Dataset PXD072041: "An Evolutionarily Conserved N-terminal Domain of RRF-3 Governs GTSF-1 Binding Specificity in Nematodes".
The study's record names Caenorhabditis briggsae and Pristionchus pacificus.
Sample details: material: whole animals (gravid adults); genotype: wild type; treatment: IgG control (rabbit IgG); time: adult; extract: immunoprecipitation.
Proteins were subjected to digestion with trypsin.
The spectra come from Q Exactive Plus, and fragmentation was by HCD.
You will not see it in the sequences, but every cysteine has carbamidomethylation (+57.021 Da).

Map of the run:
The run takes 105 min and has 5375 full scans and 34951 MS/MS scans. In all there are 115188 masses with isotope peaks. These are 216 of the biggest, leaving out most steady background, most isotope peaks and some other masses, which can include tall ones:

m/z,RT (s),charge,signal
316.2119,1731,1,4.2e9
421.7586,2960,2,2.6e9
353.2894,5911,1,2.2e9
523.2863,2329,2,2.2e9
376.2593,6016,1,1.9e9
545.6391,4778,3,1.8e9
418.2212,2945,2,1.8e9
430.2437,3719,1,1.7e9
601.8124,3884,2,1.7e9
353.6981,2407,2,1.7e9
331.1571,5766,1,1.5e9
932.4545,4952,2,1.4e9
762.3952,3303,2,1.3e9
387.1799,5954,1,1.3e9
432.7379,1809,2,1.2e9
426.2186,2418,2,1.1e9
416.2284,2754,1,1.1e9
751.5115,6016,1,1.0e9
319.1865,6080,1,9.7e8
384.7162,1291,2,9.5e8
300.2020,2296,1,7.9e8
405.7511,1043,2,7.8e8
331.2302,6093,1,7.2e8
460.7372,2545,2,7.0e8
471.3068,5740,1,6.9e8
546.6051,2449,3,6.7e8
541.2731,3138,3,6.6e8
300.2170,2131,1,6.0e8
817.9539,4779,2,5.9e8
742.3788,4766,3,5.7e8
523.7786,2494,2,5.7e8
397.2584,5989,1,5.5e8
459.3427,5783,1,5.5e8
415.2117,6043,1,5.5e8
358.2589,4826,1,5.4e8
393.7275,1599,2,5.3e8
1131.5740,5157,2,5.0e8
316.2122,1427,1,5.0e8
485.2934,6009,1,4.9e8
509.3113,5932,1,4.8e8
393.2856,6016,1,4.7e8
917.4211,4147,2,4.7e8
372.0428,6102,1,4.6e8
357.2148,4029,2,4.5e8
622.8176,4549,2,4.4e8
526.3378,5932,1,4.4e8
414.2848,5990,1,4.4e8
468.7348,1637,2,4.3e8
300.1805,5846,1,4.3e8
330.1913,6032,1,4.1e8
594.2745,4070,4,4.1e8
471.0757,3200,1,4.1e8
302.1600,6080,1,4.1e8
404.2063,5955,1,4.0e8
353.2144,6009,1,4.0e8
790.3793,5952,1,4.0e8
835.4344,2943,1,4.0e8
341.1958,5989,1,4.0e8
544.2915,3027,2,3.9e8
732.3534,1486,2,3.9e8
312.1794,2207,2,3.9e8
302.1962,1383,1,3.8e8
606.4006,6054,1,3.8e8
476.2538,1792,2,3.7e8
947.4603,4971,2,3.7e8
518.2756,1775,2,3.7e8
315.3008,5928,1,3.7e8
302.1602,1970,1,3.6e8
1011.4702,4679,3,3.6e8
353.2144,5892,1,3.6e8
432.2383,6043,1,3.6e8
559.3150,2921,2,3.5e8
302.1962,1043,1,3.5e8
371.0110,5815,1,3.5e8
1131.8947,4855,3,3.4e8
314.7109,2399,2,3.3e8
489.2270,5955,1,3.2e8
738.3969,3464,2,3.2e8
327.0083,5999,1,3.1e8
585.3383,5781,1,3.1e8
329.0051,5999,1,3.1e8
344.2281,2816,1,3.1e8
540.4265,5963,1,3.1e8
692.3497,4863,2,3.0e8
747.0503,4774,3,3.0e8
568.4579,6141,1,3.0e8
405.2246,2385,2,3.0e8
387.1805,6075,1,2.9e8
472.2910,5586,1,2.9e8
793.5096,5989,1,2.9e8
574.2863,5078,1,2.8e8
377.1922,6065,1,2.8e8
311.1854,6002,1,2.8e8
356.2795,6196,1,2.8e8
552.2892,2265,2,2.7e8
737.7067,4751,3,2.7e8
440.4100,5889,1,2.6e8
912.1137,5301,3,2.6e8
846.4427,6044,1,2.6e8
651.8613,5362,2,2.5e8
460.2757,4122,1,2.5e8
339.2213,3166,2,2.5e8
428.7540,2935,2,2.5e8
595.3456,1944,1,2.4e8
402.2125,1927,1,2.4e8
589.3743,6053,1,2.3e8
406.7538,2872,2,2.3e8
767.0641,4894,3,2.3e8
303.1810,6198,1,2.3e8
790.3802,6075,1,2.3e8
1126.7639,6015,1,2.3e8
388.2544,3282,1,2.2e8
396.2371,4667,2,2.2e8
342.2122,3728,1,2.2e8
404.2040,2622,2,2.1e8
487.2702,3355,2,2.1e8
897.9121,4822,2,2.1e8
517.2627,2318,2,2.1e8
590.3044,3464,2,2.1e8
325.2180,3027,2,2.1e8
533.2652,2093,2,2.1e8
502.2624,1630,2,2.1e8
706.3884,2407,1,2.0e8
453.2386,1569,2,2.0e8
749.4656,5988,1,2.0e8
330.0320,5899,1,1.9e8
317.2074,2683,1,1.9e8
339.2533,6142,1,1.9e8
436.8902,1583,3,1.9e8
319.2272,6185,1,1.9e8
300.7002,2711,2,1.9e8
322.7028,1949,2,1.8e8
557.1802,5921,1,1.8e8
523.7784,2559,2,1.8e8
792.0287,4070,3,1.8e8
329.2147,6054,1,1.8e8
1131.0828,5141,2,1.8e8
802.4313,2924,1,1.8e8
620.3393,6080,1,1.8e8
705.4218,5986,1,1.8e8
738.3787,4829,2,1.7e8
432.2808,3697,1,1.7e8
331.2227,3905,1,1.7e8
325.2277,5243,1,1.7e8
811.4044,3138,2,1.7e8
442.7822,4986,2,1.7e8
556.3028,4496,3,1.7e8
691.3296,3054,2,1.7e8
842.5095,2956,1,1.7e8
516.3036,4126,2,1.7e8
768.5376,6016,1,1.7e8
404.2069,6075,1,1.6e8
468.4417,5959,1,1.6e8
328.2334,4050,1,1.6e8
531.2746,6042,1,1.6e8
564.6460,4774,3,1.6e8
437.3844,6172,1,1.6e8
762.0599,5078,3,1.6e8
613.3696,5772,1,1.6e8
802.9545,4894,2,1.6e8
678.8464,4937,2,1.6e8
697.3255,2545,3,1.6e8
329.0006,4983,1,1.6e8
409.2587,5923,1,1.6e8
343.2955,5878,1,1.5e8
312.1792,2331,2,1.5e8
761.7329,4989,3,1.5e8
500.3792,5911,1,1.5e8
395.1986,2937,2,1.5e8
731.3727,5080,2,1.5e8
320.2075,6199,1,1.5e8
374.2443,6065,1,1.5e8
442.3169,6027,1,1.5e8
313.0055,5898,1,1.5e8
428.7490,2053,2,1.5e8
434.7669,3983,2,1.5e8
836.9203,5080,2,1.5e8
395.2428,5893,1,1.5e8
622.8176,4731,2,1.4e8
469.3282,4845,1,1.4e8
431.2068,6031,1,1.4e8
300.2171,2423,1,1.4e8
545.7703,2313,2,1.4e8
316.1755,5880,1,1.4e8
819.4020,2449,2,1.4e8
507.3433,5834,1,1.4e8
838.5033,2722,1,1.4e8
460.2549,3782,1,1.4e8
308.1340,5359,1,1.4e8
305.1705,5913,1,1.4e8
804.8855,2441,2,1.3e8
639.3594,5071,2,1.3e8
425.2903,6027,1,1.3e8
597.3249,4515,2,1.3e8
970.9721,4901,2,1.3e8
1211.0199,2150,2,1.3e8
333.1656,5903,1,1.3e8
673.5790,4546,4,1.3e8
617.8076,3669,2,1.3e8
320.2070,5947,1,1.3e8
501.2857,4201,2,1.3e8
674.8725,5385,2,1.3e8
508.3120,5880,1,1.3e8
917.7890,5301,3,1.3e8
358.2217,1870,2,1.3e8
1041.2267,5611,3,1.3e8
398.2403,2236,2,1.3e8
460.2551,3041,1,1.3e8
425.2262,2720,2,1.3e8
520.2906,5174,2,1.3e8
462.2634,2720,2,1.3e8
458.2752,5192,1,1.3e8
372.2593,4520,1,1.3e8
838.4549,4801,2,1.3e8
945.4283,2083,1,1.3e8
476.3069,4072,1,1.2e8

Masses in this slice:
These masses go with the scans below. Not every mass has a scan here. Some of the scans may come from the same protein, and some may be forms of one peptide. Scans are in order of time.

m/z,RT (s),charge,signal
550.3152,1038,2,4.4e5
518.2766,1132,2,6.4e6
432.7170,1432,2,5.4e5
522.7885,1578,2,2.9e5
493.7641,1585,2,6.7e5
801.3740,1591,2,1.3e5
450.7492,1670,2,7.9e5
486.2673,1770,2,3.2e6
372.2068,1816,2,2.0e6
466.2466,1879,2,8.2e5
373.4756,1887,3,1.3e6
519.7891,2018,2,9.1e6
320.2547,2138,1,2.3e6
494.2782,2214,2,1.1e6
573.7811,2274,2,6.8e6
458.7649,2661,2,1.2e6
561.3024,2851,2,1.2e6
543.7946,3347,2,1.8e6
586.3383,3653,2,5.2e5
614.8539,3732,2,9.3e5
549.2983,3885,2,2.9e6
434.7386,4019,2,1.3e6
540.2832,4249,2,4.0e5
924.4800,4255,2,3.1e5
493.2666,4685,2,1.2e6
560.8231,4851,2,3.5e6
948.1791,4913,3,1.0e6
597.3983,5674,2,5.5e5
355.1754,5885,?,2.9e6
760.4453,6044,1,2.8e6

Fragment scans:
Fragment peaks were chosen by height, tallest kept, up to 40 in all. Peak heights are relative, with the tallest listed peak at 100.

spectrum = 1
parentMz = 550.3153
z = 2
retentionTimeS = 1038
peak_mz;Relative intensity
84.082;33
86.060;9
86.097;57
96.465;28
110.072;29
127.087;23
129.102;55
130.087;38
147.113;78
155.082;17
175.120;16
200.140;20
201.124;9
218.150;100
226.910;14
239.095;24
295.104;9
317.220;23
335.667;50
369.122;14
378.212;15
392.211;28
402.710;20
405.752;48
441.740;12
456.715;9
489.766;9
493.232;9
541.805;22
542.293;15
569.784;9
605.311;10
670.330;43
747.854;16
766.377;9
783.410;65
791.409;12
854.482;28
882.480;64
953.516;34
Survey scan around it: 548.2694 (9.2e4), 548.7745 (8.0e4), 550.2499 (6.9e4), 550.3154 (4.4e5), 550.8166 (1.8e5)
Shortlist:
#1 RQEQQLVAK (likely)
From: Large ribosomal subunit protein uL16m (WBGene00304360, A0A8R1ZBQ2, Pristionchus pacificus), if the peptide is right
Assignments:
147.113 y1
218.150 y2
317.220 y3
670.330 b5
335.667 b5++
783.410 b6
392.211 b6++
882.480 b7
441.740 b7++
953.516 b8
129.102 y1-H2O
130.087 y1-NH3
200.140 y2-H2O
201.124 y2-NH3
854.482 a7
541.805 parent-NH3++
84.082 imm K-NH3
86.097 imm L/I

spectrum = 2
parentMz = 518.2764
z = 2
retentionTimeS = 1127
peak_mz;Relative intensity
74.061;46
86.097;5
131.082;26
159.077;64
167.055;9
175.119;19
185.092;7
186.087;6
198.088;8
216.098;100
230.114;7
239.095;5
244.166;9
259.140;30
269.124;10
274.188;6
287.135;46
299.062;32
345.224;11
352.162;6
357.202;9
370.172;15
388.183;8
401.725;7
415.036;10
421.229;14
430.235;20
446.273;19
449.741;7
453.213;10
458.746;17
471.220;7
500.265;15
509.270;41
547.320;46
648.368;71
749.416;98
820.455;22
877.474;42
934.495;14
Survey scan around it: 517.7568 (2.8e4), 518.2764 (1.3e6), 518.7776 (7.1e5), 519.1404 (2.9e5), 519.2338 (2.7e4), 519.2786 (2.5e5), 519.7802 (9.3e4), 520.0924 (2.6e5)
Shortlist:
#1 TGGATTTTAVR (confident)
From: Uncharacterized protein (WBGene00278539, A0A2A6CIP4, Pristionchus pacificus)
Assignments:
175.119 y1
274.188 y2
345.224 y3
446.273 y4
547.320 y5
648.368 y6
749.416 y7
820.455 y8
877.474 y9
934.495 y10
159.077 b2
216.098 b3
287.135 b4
388.183 b5
401.725 y8-H2O++
430.235 y9-H2O++
458.746 y10-H2O++
198.088 b3-H2O
269.124 b4-H2O
370.172 b5-H2O
471.220 b6-H2O
74.061 a1
131.082 a2
259.140 a4
509.270 parent-H2O++
186.087 internal GGA
230.114 internal GAT

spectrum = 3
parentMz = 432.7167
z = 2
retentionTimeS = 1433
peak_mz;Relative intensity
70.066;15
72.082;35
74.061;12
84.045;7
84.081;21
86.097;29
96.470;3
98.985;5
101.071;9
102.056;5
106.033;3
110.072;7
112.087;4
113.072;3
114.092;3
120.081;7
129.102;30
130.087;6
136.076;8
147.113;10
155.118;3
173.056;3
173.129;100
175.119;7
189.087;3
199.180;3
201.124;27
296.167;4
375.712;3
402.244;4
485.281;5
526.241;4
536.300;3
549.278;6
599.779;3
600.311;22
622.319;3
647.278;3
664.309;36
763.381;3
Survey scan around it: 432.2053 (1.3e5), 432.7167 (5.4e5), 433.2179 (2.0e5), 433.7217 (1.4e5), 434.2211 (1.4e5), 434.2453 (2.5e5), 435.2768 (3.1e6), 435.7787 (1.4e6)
Shortlist:
#1 TVDM[Oxidation]LNR (confident)
From: Short-chain dehydrogenase/reductase 3 (WBGene00117226, A0A2A6BS95, Pristionchus pacificus)
Assignments:
175.119 y1
402.244 y3
549.278 y4
664.309 y5
763.381 y6
201.124 b2
485.281 y4-CH4SO
600.311 y5-CH4SO
647.278 y5-NH3
74.061 a1
173.129 a2
72.082 imm V
86.097 imm L/I
112.087 imm R-NH3

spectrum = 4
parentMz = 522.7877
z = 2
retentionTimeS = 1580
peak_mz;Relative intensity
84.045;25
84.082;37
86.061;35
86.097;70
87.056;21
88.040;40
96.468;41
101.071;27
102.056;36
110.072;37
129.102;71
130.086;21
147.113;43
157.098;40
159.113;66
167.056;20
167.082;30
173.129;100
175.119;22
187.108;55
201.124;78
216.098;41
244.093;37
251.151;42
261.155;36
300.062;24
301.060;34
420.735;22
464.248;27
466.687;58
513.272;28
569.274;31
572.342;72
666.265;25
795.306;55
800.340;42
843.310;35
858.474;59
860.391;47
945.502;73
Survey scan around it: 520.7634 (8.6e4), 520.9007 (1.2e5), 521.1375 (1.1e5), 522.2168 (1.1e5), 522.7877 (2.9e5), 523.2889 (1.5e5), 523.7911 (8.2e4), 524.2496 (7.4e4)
Shortlist:
#1 VSGTQPTLNK (probable)
From: DNA polymerase (WBGene00099527, A0A2A6BRV9, Pristionchus pacificus)
Assignments:
147.113 y1
261.155 y2
572.342 y5
858.474 y8
945.502 y9
187.108 b2
129.102 y1-H2O
130.086 y1-NH3
420.735 y8-H2O++
464.248 y9-H2O++
159.113 a2
84.045 imm Q-NH3
84.082 imm K-NH3
86.097 imm L/I
87.056 imm N
101.071 imm Q

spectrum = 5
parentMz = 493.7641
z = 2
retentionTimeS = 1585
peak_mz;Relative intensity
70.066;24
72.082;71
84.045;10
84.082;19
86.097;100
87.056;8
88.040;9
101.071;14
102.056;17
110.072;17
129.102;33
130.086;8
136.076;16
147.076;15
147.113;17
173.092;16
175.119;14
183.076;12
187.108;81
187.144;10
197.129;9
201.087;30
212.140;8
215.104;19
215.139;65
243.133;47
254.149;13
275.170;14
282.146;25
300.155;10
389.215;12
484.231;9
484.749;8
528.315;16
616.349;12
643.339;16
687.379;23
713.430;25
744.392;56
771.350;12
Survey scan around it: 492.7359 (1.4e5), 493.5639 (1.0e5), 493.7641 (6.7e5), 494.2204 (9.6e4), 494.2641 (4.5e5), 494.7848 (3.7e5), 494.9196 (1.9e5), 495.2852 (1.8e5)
Shortlist:
#1 EAVANLNKQ (likely)
From: Short-chain dehydrogenase/reductase 3 (WBGene00117226, A0A2A6BS95, Pristionchus pacificus), if the peptide is right
Assignments:
147.076 y1
275.170 y2
389.215 y3
687.379 y6
201.087 b2
300.155 b3
183.076 b2-H2O
282.146 b3-H2O
102.056 a1
173.092 a2
72.082 imm V
84.045 imm E-H2O
84.082 imm K-NH3
86.097 imm L/I
87.056 imm N
101.071 imm Q

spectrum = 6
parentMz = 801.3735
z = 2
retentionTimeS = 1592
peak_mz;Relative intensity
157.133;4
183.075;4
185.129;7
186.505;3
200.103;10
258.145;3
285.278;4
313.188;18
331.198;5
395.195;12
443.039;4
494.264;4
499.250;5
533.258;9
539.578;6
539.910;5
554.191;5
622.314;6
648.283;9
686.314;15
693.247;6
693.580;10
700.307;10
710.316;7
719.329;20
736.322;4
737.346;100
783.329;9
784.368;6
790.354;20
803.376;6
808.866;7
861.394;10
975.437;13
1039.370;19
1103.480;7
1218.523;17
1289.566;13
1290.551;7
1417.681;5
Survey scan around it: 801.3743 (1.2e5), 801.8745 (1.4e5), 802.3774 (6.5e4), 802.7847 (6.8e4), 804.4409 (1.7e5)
Shortlist:
#1 LAQADQNAAADEQEK (confident)
From: Nmy-2 (WBGene00105754, A0A2A6CTD6, Pristionchus pacificus)
Assignments:
533.258 y4
648.283 y5
719.329 y6
790.354 y7
861.394 y8
975.437 y9
1103.480 y10
1218.523 y11
1289.566 y12
185.129 b2
313.188 b3
499.250 b5
258.145 y2-H2O
700.307 y13-H2O++
736.322 y14-NH3++
157.133 a2

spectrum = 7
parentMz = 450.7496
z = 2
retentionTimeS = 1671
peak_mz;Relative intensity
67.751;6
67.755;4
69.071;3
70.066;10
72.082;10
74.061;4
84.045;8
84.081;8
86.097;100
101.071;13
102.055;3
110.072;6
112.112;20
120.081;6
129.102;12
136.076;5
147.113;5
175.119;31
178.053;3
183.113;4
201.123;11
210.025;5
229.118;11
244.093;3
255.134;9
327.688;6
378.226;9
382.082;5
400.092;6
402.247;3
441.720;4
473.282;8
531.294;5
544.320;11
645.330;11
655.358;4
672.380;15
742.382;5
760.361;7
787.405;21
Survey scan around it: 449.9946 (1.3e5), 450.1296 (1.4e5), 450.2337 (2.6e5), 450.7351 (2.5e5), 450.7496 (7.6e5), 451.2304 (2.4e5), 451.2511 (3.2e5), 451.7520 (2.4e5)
Shortlist:
#1 IDQANAIR (confident)
From: Nmy-2 (WBGene00105754, A0A2A6CTD6, Pristionchus pacificus)
Assignments:
175.119 y1
473.282 y4
544.320 y5
672.380 y6
787.405 y7
229.118 b2
655.358 y6-NH3
201.123 a2
244.093 internal DQ
84.045 imm Q-NH3
86.097 imm L/I
101.071 imm Q

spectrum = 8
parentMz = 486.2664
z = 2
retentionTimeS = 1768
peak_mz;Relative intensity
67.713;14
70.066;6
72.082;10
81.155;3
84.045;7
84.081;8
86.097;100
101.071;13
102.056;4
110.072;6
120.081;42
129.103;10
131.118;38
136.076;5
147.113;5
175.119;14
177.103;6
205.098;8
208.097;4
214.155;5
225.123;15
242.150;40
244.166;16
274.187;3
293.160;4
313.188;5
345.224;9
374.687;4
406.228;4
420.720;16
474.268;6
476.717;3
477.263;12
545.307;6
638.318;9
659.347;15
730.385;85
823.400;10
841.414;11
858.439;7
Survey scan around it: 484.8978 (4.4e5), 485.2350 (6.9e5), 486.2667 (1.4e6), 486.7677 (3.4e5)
Shortlist:
#1 LQANAEAVR (confident)
From: Transcription factor BTF3 (WBGene00101443, A0A2A6BYZ1, Pristionchus pacificus)
Assignments:
175.119 y1
274.187 y2
345.224 y3
474.268 y4
545.307 y5
659.347 y6
730.385 y7
858.439 y8
242.150 b2
313.188 b3
841.414 y8-NH3
420.720 y8-H2O++
225.123 b2-NH3
214.155 a2
477.263 parent-H2O++
72.082 imm V
84.045 imm E-H2O
86.097 imm L/I
101.071 imm Q
102.056 imm E

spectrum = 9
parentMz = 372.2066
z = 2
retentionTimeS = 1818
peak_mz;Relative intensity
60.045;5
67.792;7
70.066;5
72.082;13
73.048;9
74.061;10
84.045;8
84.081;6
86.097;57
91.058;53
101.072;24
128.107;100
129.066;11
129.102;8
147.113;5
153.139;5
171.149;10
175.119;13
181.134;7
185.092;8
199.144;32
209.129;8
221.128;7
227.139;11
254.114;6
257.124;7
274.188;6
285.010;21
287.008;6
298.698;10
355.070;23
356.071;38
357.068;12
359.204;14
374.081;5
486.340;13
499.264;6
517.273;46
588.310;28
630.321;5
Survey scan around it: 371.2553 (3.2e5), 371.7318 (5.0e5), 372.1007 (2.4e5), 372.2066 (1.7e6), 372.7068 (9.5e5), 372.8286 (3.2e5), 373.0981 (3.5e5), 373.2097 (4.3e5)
Shortlist:
#1 [Acetyl]-IASAPSR (possible)
From: C-type lectin (WBGene00093191, A0A2A6B2T6, Pristionchus pacificus), if the peptide is right
Assignments:
175.119 y1
359.204 y3
517.273 y5
588.310 y6
227.139 b2
499.264 y5-H2O
209.129 b2-H2O
128.107 a1
199.144 a2
185.092 internal PS
60.045 imm S
70.066 imm P
86.097 imm L/I

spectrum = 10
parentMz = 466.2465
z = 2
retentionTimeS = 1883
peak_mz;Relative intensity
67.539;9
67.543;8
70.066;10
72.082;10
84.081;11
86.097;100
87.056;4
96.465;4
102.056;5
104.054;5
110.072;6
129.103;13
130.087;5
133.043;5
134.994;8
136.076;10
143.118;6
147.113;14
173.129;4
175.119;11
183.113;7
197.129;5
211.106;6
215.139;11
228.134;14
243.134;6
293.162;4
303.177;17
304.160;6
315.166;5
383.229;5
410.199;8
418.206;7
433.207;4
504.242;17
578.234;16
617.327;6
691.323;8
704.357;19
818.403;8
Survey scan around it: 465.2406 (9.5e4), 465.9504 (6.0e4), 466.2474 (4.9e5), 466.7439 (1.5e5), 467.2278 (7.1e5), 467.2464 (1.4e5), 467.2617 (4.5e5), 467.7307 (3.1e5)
Shortlist:
#1 LNSLAEER (confident)
From: Nmy-2 (WBGene00105754, A0A2A6CTD6, Pristionchus pacificus)
Assignments:
175.119 y1
304.160 y2
433.207 y3
504.242 y4
617.327 y5
704.357 y6
818.403 y7
228.134 b2
315.166 b3
211.106 b2-NH3
86.097 imm L/I
87.056 imm N
102.056 imm E

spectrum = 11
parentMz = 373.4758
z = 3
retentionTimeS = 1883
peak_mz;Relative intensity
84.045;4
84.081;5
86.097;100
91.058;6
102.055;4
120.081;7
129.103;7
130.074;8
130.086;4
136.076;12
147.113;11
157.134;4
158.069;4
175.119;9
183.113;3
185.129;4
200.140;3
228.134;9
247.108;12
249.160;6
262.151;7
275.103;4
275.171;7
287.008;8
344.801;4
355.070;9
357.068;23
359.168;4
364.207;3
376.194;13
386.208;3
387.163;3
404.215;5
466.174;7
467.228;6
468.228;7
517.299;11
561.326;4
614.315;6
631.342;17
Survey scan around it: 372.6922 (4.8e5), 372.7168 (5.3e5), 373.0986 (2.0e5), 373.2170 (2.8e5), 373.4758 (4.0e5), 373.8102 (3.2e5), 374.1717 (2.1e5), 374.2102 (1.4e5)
Shortlist: no peptide assigned

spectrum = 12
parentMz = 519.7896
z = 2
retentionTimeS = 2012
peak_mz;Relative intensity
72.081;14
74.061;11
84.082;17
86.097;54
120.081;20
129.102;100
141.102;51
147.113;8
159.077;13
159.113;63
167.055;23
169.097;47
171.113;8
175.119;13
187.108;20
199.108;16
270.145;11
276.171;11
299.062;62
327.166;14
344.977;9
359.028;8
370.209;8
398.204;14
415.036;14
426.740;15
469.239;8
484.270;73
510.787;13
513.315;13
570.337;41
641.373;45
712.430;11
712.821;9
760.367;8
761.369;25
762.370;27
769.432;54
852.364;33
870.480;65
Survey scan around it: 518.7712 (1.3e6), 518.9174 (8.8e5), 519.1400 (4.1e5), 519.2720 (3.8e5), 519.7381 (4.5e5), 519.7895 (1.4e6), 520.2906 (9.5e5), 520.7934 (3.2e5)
Shortlist:
#1 APTGAAGPQLR (confident)
From: Uncharacterized protein (WBGene00278539, A0A2A6CIP4, Pristionchus pacificus)
Assignments:
175.119 y1
513.315 y4
570.337 y5
641.373 y6
769.432 y8
870.480 y9
484.270 y10++
169.097 b2
270.145 b3
327.166 b4
398.204 b5
469.239 b6
426.740 y9-H2O++
141.102 a2
370.209 a5
510.787 parent-H2O++
159.077 internal TG
171.113 internal PT-CO
199.108 internal PT
74.061 imm T
86.097 imm L/I

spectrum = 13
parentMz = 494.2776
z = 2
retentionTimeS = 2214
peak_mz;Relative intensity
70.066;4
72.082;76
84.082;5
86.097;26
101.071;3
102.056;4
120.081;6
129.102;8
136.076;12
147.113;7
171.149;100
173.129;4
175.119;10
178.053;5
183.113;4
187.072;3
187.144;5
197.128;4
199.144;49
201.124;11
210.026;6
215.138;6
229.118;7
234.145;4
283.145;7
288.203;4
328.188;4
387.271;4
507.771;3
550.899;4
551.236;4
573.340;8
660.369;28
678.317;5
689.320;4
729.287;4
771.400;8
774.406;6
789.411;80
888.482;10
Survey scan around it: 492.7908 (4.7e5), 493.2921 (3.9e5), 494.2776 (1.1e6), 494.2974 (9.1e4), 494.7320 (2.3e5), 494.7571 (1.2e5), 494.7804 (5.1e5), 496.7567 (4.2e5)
Shortlist:
#1 VVESGEVIR (confident)
From: Nmy-2 (WBGene00105754, A0A2A6CTD6, Pristionchus pacificus)
Assignments:
175.119 y1
288.203 y2
387.271 y3
573.340 y5
660.369 y6
789.411 y7
888.482 y8
199.144 b2
328.188 b3
771.400 y7-H2O
171.149 a2
187.072 internal GE
201.124 internal VE-CO
229.118 internal VE
72.082 imm V
86.097 imm L/I
102.056 imm E

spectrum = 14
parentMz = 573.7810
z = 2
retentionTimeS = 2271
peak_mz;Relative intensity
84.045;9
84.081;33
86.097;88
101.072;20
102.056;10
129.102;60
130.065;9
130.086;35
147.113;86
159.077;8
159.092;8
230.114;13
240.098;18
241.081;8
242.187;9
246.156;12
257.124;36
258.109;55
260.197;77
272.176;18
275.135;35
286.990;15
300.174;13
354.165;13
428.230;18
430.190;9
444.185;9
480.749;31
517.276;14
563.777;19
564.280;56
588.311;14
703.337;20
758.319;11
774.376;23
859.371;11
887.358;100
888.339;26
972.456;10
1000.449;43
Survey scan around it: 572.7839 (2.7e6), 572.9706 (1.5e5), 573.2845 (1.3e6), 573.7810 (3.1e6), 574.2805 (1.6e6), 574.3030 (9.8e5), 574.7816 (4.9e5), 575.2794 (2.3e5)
Shortlist:
#1 QEIADAAAEAR at M+2 (probable)
#2 GENRDWELK (unlikely)
Another sequence also explains some of the peaks.
From: Short-chain dehydrogenase/reductase 3 (WBGene00117226, A0A2A6BS95, Pristionchus pacificus)
Assignments (best match):
246.156 y2
517.276 y5
588.311 y6
703.337 y7
774.376 y8
258.109 b2
428.230 y4-H2O
240.098 b2-H2O
241.081 b2-NH3
354.165 b3-NH3
101.072 a1
230.114 a2
563.777 parent-H2O++
84.045 imm E-H2O
86.097 imm L/I
102.056 imm E
564.280 parent-H2O++ isotope

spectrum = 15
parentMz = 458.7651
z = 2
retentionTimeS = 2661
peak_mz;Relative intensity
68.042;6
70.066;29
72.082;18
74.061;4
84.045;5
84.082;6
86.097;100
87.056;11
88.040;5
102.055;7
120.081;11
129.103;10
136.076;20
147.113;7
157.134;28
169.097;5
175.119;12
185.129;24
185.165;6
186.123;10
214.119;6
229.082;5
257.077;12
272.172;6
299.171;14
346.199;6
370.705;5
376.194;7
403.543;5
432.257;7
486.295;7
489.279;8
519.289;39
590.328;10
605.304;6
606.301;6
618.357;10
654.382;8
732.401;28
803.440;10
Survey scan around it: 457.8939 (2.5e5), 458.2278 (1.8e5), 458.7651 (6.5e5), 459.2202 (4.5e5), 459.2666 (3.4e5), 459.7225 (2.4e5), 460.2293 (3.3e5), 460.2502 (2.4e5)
Shortlist:
#1 LANVSSLGR (confident)
From: Transcription factor BTF3 (WBGene00101443, A0A2A6BYZ1, Pristionchus pacificus)
Assignments:
175.119 y1
432.257 y4
519.289 y5
618.357 y6
732.401 y7
803.440 y8
185.129 b2
299.171 b3
157.134 a2
186.123 internal NV-CO
214.119 internal NV
72.082 imm V
86.097 imm L/I
87.056 imm N

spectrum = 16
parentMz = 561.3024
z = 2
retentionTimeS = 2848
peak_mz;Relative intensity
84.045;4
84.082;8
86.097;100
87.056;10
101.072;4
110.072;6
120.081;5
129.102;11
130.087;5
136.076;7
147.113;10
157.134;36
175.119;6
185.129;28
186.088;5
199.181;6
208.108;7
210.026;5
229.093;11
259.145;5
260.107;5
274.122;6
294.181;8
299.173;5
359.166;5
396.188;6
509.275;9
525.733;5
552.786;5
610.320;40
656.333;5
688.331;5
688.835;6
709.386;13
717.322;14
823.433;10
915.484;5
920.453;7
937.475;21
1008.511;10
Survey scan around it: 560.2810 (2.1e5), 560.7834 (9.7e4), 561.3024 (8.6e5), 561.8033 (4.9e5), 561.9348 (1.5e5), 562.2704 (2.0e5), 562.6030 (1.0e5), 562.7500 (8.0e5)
Shortlist:
#1 LANNVTSQFK (confident)
From: Transcription factor BTF3 (WBGene00101443, A0A2A6BYZ1, Pristionchus pacificus)
Assignments:
147.113 y1
294.181 y2
509.275 y4
610.320 y5
709.386 y6
823.433 y7
937.475 y8
1008.511 y9
185.129 b2
299.173 b3
129.102 y1-H2O
130.087 y1-NH3
920.453 y8-NH3
396.188 b4-NH3
157.134 a2
552.786 parent-NH3++
186.088 internal AN
229.093 internal NN
84.045 imm Q-NH3
84.082 imm K-NH3
86.097 imm L/I
87.056 imm N
101.072 imm Q
120.081 imm F

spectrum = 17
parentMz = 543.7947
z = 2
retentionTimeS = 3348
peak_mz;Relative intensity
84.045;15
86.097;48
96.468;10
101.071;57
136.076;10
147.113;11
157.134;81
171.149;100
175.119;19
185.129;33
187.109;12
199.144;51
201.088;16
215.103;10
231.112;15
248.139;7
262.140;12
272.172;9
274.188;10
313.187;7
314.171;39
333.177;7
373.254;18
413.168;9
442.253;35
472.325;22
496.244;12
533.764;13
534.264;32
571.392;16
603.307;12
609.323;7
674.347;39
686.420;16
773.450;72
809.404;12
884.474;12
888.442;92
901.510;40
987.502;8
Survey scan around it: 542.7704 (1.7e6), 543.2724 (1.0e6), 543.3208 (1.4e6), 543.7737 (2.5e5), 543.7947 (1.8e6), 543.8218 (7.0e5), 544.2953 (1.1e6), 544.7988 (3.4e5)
Shortlist:
#1 VVDVAEDAIR (confident)
From: Short-chain dehydrogenase/reductase 3 (WBGene00117226, A0A2A6BS95, Pristionchus pacificus)
Assignments:
175.119 y1
603.307 y5
674.347 y6
888.442 y8
987.502 y9
199.144 b2
314.171 b3
171.149 a2
84.045 imm E-H2O
86.097 imm L/I
Probably co-isolated: QFAEIYADK, 2+, precursor 542.77. Ions: y1 147.113, y2 262.140, y3 333.177, y4 496.244, y5 609.323, y7 809.404

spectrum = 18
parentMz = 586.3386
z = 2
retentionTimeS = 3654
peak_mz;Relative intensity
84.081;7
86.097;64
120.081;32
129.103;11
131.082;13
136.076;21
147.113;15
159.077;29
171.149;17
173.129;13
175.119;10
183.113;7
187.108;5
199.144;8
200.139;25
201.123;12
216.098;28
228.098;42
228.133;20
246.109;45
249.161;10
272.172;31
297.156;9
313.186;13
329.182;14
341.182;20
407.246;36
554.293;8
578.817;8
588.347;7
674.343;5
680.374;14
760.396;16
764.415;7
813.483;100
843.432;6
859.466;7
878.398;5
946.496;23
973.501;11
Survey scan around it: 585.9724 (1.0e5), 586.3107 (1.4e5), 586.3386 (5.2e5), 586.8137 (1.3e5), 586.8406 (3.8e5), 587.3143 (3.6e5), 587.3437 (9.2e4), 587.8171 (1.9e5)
Shortlist:
#1 SASLPSGNVVLK (probable)
From: mannosyl-oligosaccharide 1,3-1,6-alpha-mannosidase (WBGene00272685, A0A2A6BRC8, Pristionchus pacificus)
Assignments:
147.113 y1
813.483 y8
407.246 y8++
159.077 b2
246.109 b3
129.103 y1-H2O
228.098 b3-H2O
341.182 b4-H2O
131.082 a2
171.149 internal VV-CO
173.129 internal SL-CO
183.113 internal SL-H2O
199.144 internal VV
201.123 internal SL
313.186 internal NVV
554.293 internal PSGNVV
84.081 imm K-NH3
86.097 imm L/I

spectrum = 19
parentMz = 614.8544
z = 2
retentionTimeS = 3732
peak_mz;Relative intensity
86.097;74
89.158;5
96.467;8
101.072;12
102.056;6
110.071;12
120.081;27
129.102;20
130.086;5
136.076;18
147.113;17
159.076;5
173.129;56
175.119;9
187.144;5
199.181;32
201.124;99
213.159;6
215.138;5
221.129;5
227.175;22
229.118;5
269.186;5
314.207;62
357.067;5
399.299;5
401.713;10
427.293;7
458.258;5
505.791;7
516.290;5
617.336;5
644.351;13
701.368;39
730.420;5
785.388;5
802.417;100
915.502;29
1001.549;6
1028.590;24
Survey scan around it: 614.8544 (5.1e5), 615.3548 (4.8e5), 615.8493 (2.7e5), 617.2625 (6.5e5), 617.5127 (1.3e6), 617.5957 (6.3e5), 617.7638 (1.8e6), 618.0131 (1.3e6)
Shortlist:
#1 TVLITGGANGLGR (confident)
From: Short-chain dehydrogenase/reductase 3 (WBGene00117226, A0A2A6BS95, Pristionchus pacificus)
Assignments:
175.119 y1
516.290 y5
644.351 y7
701.368 y8
802.417 y9
401.713 y9++
915.502 y10
458.258 y10++
1028.590 y11
201.124 b2
314.207 b3
427.293 b4
785.388 y9-NH3
505.791 y11-H2O++
173.129 a2
399.299 a4
159.076 internal TG
187.144 internal IT-CO
199.181 internal LI-CO
213.159 internal VL
215.138 internal IT
227.175 internal LI
86.097 imm L/I

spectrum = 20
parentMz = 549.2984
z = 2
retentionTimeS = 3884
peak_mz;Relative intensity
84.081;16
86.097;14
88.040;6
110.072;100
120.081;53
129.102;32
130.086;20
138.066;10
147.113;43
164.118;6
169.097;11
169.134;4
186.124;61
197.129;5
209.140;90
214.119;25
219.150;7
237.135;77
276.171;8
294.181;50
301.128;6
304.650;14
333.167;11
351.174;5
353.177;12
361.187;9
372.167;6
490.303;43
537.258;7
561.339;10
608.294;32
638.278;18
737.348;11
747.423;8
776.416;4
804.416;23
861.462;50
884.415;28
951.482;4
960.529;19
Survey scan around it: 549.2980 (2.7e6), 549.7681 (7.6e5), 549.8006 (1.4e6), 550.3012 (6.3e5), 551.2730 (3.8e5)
Shortlist: no peptide assigned

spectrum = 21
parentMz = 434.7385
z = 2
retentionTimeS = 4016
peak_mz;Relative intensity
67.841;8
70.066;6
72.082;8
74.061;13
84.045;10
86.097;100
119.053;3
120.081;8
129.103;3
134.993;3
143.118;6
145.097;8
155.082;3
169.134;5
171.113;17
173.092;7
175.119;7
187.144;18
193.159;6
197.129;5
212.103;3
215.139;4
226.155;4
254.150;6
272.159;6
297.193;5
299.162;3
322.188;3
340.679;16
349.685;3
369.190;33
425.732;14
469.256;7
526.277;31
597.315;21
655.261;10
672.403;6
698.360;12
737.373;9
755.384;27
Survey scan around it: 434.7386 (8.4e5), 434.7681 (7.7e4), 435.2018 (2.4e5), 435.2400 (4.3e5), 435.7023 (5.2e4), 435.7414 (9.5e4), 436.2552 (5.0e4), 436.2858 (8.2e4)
Shortlist:
#1 LGTAGFFR (confident)
From: NADH-ubiquinone oxidoreductase chain 4 (nad4, F2YQ33, Pristionchus pacificus)
Assignments:
175.119 y1
322.188 y2
469.256 y3
526.277 y4
597.315 y5
299.162 y5++
698.360 y6
349.685 y6++
755.384 y7
171.113 b2
272.159 b3
340.679 y6-H2O++
737.373 y7-H2O
369.190 y7-H2O++
254.150 b3-H2O
143.118 a2
425.732 parent-H2O++
145.097 internal TA-CO
155.082 internal TA-H2O
173.092 internal TA
74.061 imm T
86.097 imm L/I
120.081 imm F

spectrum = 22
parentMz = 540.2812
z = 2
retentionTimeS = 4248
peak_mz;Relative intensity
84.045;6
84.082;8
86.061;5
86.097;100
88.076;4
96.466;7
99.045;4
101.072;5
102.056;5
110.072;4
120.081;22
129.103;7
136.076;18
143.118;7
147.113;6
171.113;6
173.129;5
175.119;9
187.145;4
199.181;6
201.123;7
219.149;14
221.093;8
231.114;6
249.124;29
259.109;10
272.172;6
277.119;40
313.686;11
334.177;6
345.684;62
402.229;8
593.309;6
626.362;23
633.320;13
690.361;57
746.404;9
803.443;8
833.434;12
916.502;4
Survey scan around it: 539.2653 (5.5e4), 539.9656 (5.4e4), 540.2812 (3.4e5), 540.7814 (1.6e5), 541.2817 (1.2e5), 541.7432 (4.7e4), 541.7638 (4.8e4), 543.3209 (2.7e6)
Shortlist:
#1 EFLPAM[Oxidation]LSR (possible)
From: Short-chain dehydrogenase/reductase 3 (WBGene00117226, A0A2A6BS95, Pristionchus pacificus), if the peptide is right
Assignments:
175.119 y1
593.309 y5
690.361 y6
345.684 y6++
803.443 y7
402.229 y7++
277.119 b2
626.362 y6-CH4SO
313.686 y6-CH4SO++
259.109 b2-H2O
102.056 a1
249.124 a2
173.129 internal LS-CO
201.123 internal LS
84.045 imm E-H2O
86.097 imm L/I
120.081 imm F
Probably co-isolated: FVSLDETIR, 2+, precursor 540.29. Ions: b3 334.177, y5 633.320, y6 746.404, y7 833.434

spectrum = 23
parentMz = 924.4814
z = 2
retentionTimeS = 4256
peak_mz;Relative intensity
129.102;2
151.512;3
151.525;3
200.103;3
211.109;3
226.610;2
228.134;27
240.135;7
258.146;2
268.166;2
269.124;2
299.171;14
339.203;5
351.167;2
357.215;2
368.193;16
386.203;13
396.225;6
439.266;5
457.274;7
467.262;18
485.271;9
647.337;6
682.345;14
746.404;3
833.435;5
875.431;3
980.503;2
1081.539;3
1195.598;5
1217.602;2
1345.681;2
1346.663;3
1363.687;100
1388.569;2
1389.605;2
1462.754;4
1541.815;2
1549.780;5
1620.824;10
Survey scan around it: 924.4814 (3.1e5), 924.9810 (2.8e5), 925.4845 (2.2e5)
Shortlist:
#1 VQASVPANTFSVSGGGEIK (confident)
From: Transcription factor BTF3 (WBGene00101443, A0A2A6BYZ1, Pristionchus pacificus)
Assignments:
647.337 y7
746.404 y8
833.435 y9
980.503 y10
1195.598 y12
1363.687 y14
682.345 y14++
1462.754 y15
1549.780 y16
1620.824 y17
228.134 b2
299.171 b3
386.203 b4
485.271 b5
1345.681 b14
129.102 y1-H2O
1346.663 y14-NH3
211.109 b2-NH3
368.193 b4-H2O
467.262 b5-H2O
457.274 a5
200.103 internal QA
240.135 internal ASV-H2O
258.146 internal ASV
268.166 internal VPA

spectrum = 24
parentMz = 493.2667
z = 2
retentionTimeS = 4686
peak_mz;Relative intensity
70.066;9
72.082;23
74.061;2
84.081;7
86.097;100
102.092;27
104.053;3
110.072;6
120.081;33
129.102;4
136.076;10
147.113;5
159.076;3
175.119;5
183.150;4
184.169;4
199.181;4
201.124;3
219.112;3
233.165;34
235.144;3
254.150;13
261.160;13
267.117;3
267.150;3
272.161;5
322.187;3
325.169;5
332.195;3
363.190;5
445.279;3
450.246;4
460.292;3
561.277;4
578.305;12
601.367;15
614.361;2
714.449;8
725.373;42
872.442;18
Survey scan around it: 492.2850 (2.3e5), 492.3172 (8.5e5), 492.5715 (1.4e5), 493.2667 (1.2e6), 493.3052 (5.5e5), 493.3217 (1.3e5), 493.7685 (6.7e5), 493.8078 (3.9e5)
Shortlist:
#1 IFFQQFR (confident)
From: Nmy-2 (WBGene00105754, A0A2A6CTD6, Pristionchus pacificus)
Assignments:
175.119 y1
322.187 y2
450.246 y3
578.305 y4
725.373 y5
363.190 y5++
872.442 y6
261.160 b2
561.277 y4-NH3
233.165 a2
86.097 imm L/I
120.081 imm F

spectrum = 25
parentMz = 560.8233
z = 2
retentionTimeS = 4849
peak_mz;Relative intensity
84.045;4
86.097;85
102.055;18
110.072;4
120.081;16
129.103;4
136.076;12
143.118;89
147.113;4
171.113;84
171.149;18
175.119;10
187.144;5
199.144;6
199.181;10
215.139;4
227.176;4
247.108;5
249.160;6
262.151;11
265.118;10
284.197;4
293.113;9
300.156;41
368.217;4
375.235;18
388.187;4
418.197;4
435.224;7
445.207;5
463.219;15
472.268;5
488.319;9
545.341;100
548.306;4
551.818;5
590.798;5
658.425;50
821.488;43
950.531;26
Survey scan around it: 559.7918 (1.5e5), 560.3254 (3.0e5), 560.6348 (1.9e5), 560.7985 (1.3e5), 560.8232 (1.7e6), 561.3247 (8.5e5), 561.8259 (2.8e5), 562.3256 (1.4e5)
Shortlist:
#1 VAEYLRIEK (probable)
#2 VAEYLIREK (unlikely)
These differ by one swap of neighbours.
From: Uncharacterized protein (L5515_000290, A0AAE9DXY8, Caenorhabditis briggsae)
Assignments (best match):
147.113 y1
545.341 y4
658.425 y5
821.488 y6
950.531 y7
171.113 b2
300.156 b3
463.219 b4
129.103 y1-H2O
445.207 b4-H2O
143.118 a2
435.224 a4
551.818 parent-H2O++
265.118 internal EY-CO
293.113 internal EY
84.045 imm E-H2O
86.097 imm L/I
102.055 imm E
136.076 imm Y

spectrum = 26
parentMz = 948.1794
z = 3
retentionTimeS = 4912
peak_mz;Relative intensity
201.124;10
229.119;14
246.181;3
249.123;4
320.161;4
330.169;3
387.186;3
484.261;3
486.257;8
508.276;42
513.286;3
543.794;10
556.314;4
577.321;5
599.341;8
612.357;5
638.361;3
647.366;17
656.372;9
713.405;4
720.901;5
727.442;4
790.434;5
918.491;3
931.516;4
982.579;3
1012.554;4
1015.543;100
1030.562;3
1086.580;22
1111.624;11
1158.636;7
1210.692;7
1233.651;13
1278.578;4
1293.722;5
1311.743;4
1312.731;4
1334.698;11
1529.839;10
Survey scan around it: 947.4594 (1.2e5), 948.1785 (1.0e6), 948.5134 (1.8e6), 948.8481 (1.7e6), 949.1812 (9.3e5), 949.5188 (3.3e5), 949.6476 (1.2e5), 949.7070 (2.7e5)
Shortlist: no confident match

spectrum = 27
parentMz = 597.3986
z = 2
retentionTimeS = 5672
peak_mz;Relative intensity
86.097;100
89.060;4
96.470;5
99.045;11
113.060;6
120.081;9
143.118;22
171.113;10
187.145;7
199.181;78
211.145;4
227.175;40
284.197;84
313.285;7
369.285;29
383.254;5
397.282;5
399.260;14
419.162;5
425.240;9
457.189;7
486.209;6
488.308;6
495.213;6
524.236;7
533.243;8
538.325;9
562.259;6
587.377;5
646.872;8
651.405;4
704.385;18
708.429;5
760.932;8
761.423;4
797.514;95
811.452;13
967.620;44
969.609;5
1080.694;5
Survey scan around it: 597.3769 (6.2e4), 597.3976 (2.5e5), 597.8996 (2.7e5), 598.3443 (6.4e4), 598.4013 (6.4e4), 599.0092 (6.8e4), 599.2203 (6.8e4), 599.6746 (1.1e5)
Shortlist:
#1 LLGLPLVDLIK (probable)
From: Nmy-2 (WBGene00105754, A0A2A6CTD6, Pristionchus pacificus)
Assignments:
488.308 y4
587.377 y5
797.514 y7
399.260 y7++
967.620 y9
1080.694 y10
227.175 b2
284.197 b3
397.282 b4
199.181 a2
369.285 a4
143.118 internal LG-CO
171.113 internal LG
211.145 internal LP
425.240 internal PLVD
538.325 internal PLVDL
651.405 internal PLVDLI
86.097 imm L/I

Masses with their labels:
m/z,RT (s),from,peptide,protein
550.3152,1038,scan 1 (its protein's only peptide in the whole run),RQEQQLVAK (uncertain),"Large ribosomal subunit protein uL16m (A0A8R1ZBQ2), if the peptide is right (rests on one peptide)"
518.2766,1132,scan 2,TGGATTTTAVR,Uncharacterized protein (A0A2A6CIP4)
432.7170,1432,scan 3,TVDM[Oxidation]LNR,Short-chain dehydrogenase/reductase 3 (A0A2A6BS95)
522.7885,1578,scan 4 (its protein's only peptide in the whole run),VSGTQPTLNK,DNA polymerase (A0A2A6BRV9) (rests on one peptide)
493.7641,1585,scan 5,EAVANLNKQ (uncertain),"Short-chain dehydrogenase/reductase 3 (A0A2A6BS95), if the peptide is right"
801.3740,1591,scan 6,LAQADQNAAADEQEK,Nmy-2 (A0A2A6CTD6)
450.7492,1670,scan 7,IDQANAIR,Nmy-2 (A0A2A6CTD6)
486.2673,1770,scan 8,LQANAEAVR,Transcription factor BTF3 (A0A2A6BYZ1)
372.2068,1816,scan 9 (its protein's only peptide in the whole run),[Acetyl]-IASAPSR (uncertain),"C-type lectin (A0A2A6B2T6), if the peptide is right (rests on one peptide)"
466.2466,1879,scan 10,LNSLAEER,Nmy-2 (A0A2A6CTD6)
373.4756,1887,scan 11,not assigned,-
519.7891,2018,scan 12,APTGAAGPQLR,Uncharacterized protein (A0A2A6CIP4)
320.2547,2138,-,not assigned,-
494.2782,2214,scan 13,VVESGEVIR,Nmy-2 (A0A2A6CTD6)
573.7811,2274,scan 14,QEIADAAAEAR at M+2,Short-chain dehydrogenase/reductase 3 (A0A2A6BS95)
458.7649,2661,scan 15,LANVSSLGR,Transcription factor BTF3 (A0A2A6BYZ1)
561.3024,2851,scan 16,LANNVTSQFK,Transcription factor BTF3 (A0A2A6BYZ1)
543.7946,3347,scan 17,VVDVAEDAIR,Short-chain dehydrogenase/reductase 3 (A0A2A6BS95)
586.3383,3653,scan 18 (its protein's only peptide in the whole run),SASLPSGNVVLK,"mannosyl-oligosaccharide 1,3-1,6-alpha-mannosidase (A0A2A6BRC8) (rests on one peptide)"
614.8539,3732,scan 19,TVLITGGANGLGR,Short-chain dehydrogenase/reductase 3 (A0A2A6BS95)
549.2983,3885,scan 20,not assigned,-
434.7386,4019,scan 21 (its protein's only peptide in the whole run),LGTAGFFR,nad4 (rests on one peptide)
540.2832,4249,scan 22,EFLPAM[Oxidation]LSR (uncertain),"Short-chain dehydrogenase/reductase 3 (A0A2A6BS95), if the peptide is right"
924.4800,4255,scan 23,VQASVPANTFSVSGGGEIK,Transcription factor BTF3 (A0A2A6BYZ1)
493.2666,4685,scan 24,IFFQQFR,Nmy-2 (A0A2A6CTD6)
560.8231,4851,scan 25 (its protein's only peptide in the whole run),VAEYLRIEK,Uncharacterized protein (A0AAE9DXY8) (rests on one peptide)
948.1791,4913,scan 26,not assigned,-
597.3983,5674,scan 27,LLGLPLVDLIK,Nmy-2 (A0A2A6CTD6)
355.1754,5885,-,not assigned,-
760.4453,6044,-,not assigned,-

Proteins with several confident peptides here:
- Scans 2 and 12: 2 peptides of Uncharacterized protein (WBGene00278539, A0A2A6CIP4, Pristionchus pacificus). These scans cover residues 13-23 and 27-37 of its 90 residues.
- Scans 3, 14, 17 and 19: 4 peptides of Short-chain dehydrogenase/reductase 3 (WBGene00117226, A0A2A6BS95, Pristionchus pacificus). These scans cover residues 69-81, 122-139 and 160-169 of its 326 residues. Scans 5 and 22 may belong here too.
- Scans 6, 7, 10, 13, 24 and 27: 6 peptides of Nmy-2 (WBGene00105754, A0A2A6CTD6, Pristionchus pacificus). These scans cover residues 176-184, 522-532, 851-857, 943-950, 1015-1022 and 1954-1968 of its 2136 residues.
- Scans 8, 15, 16 and 23: 4 peptides of Transcription factor BTF3 (WBGene00101443, A0A2A6BYZ1, Pristionchus pacificus). These scans cover residues 12-20, 122-131, 247-265 and 289-297 of its 1897 residues.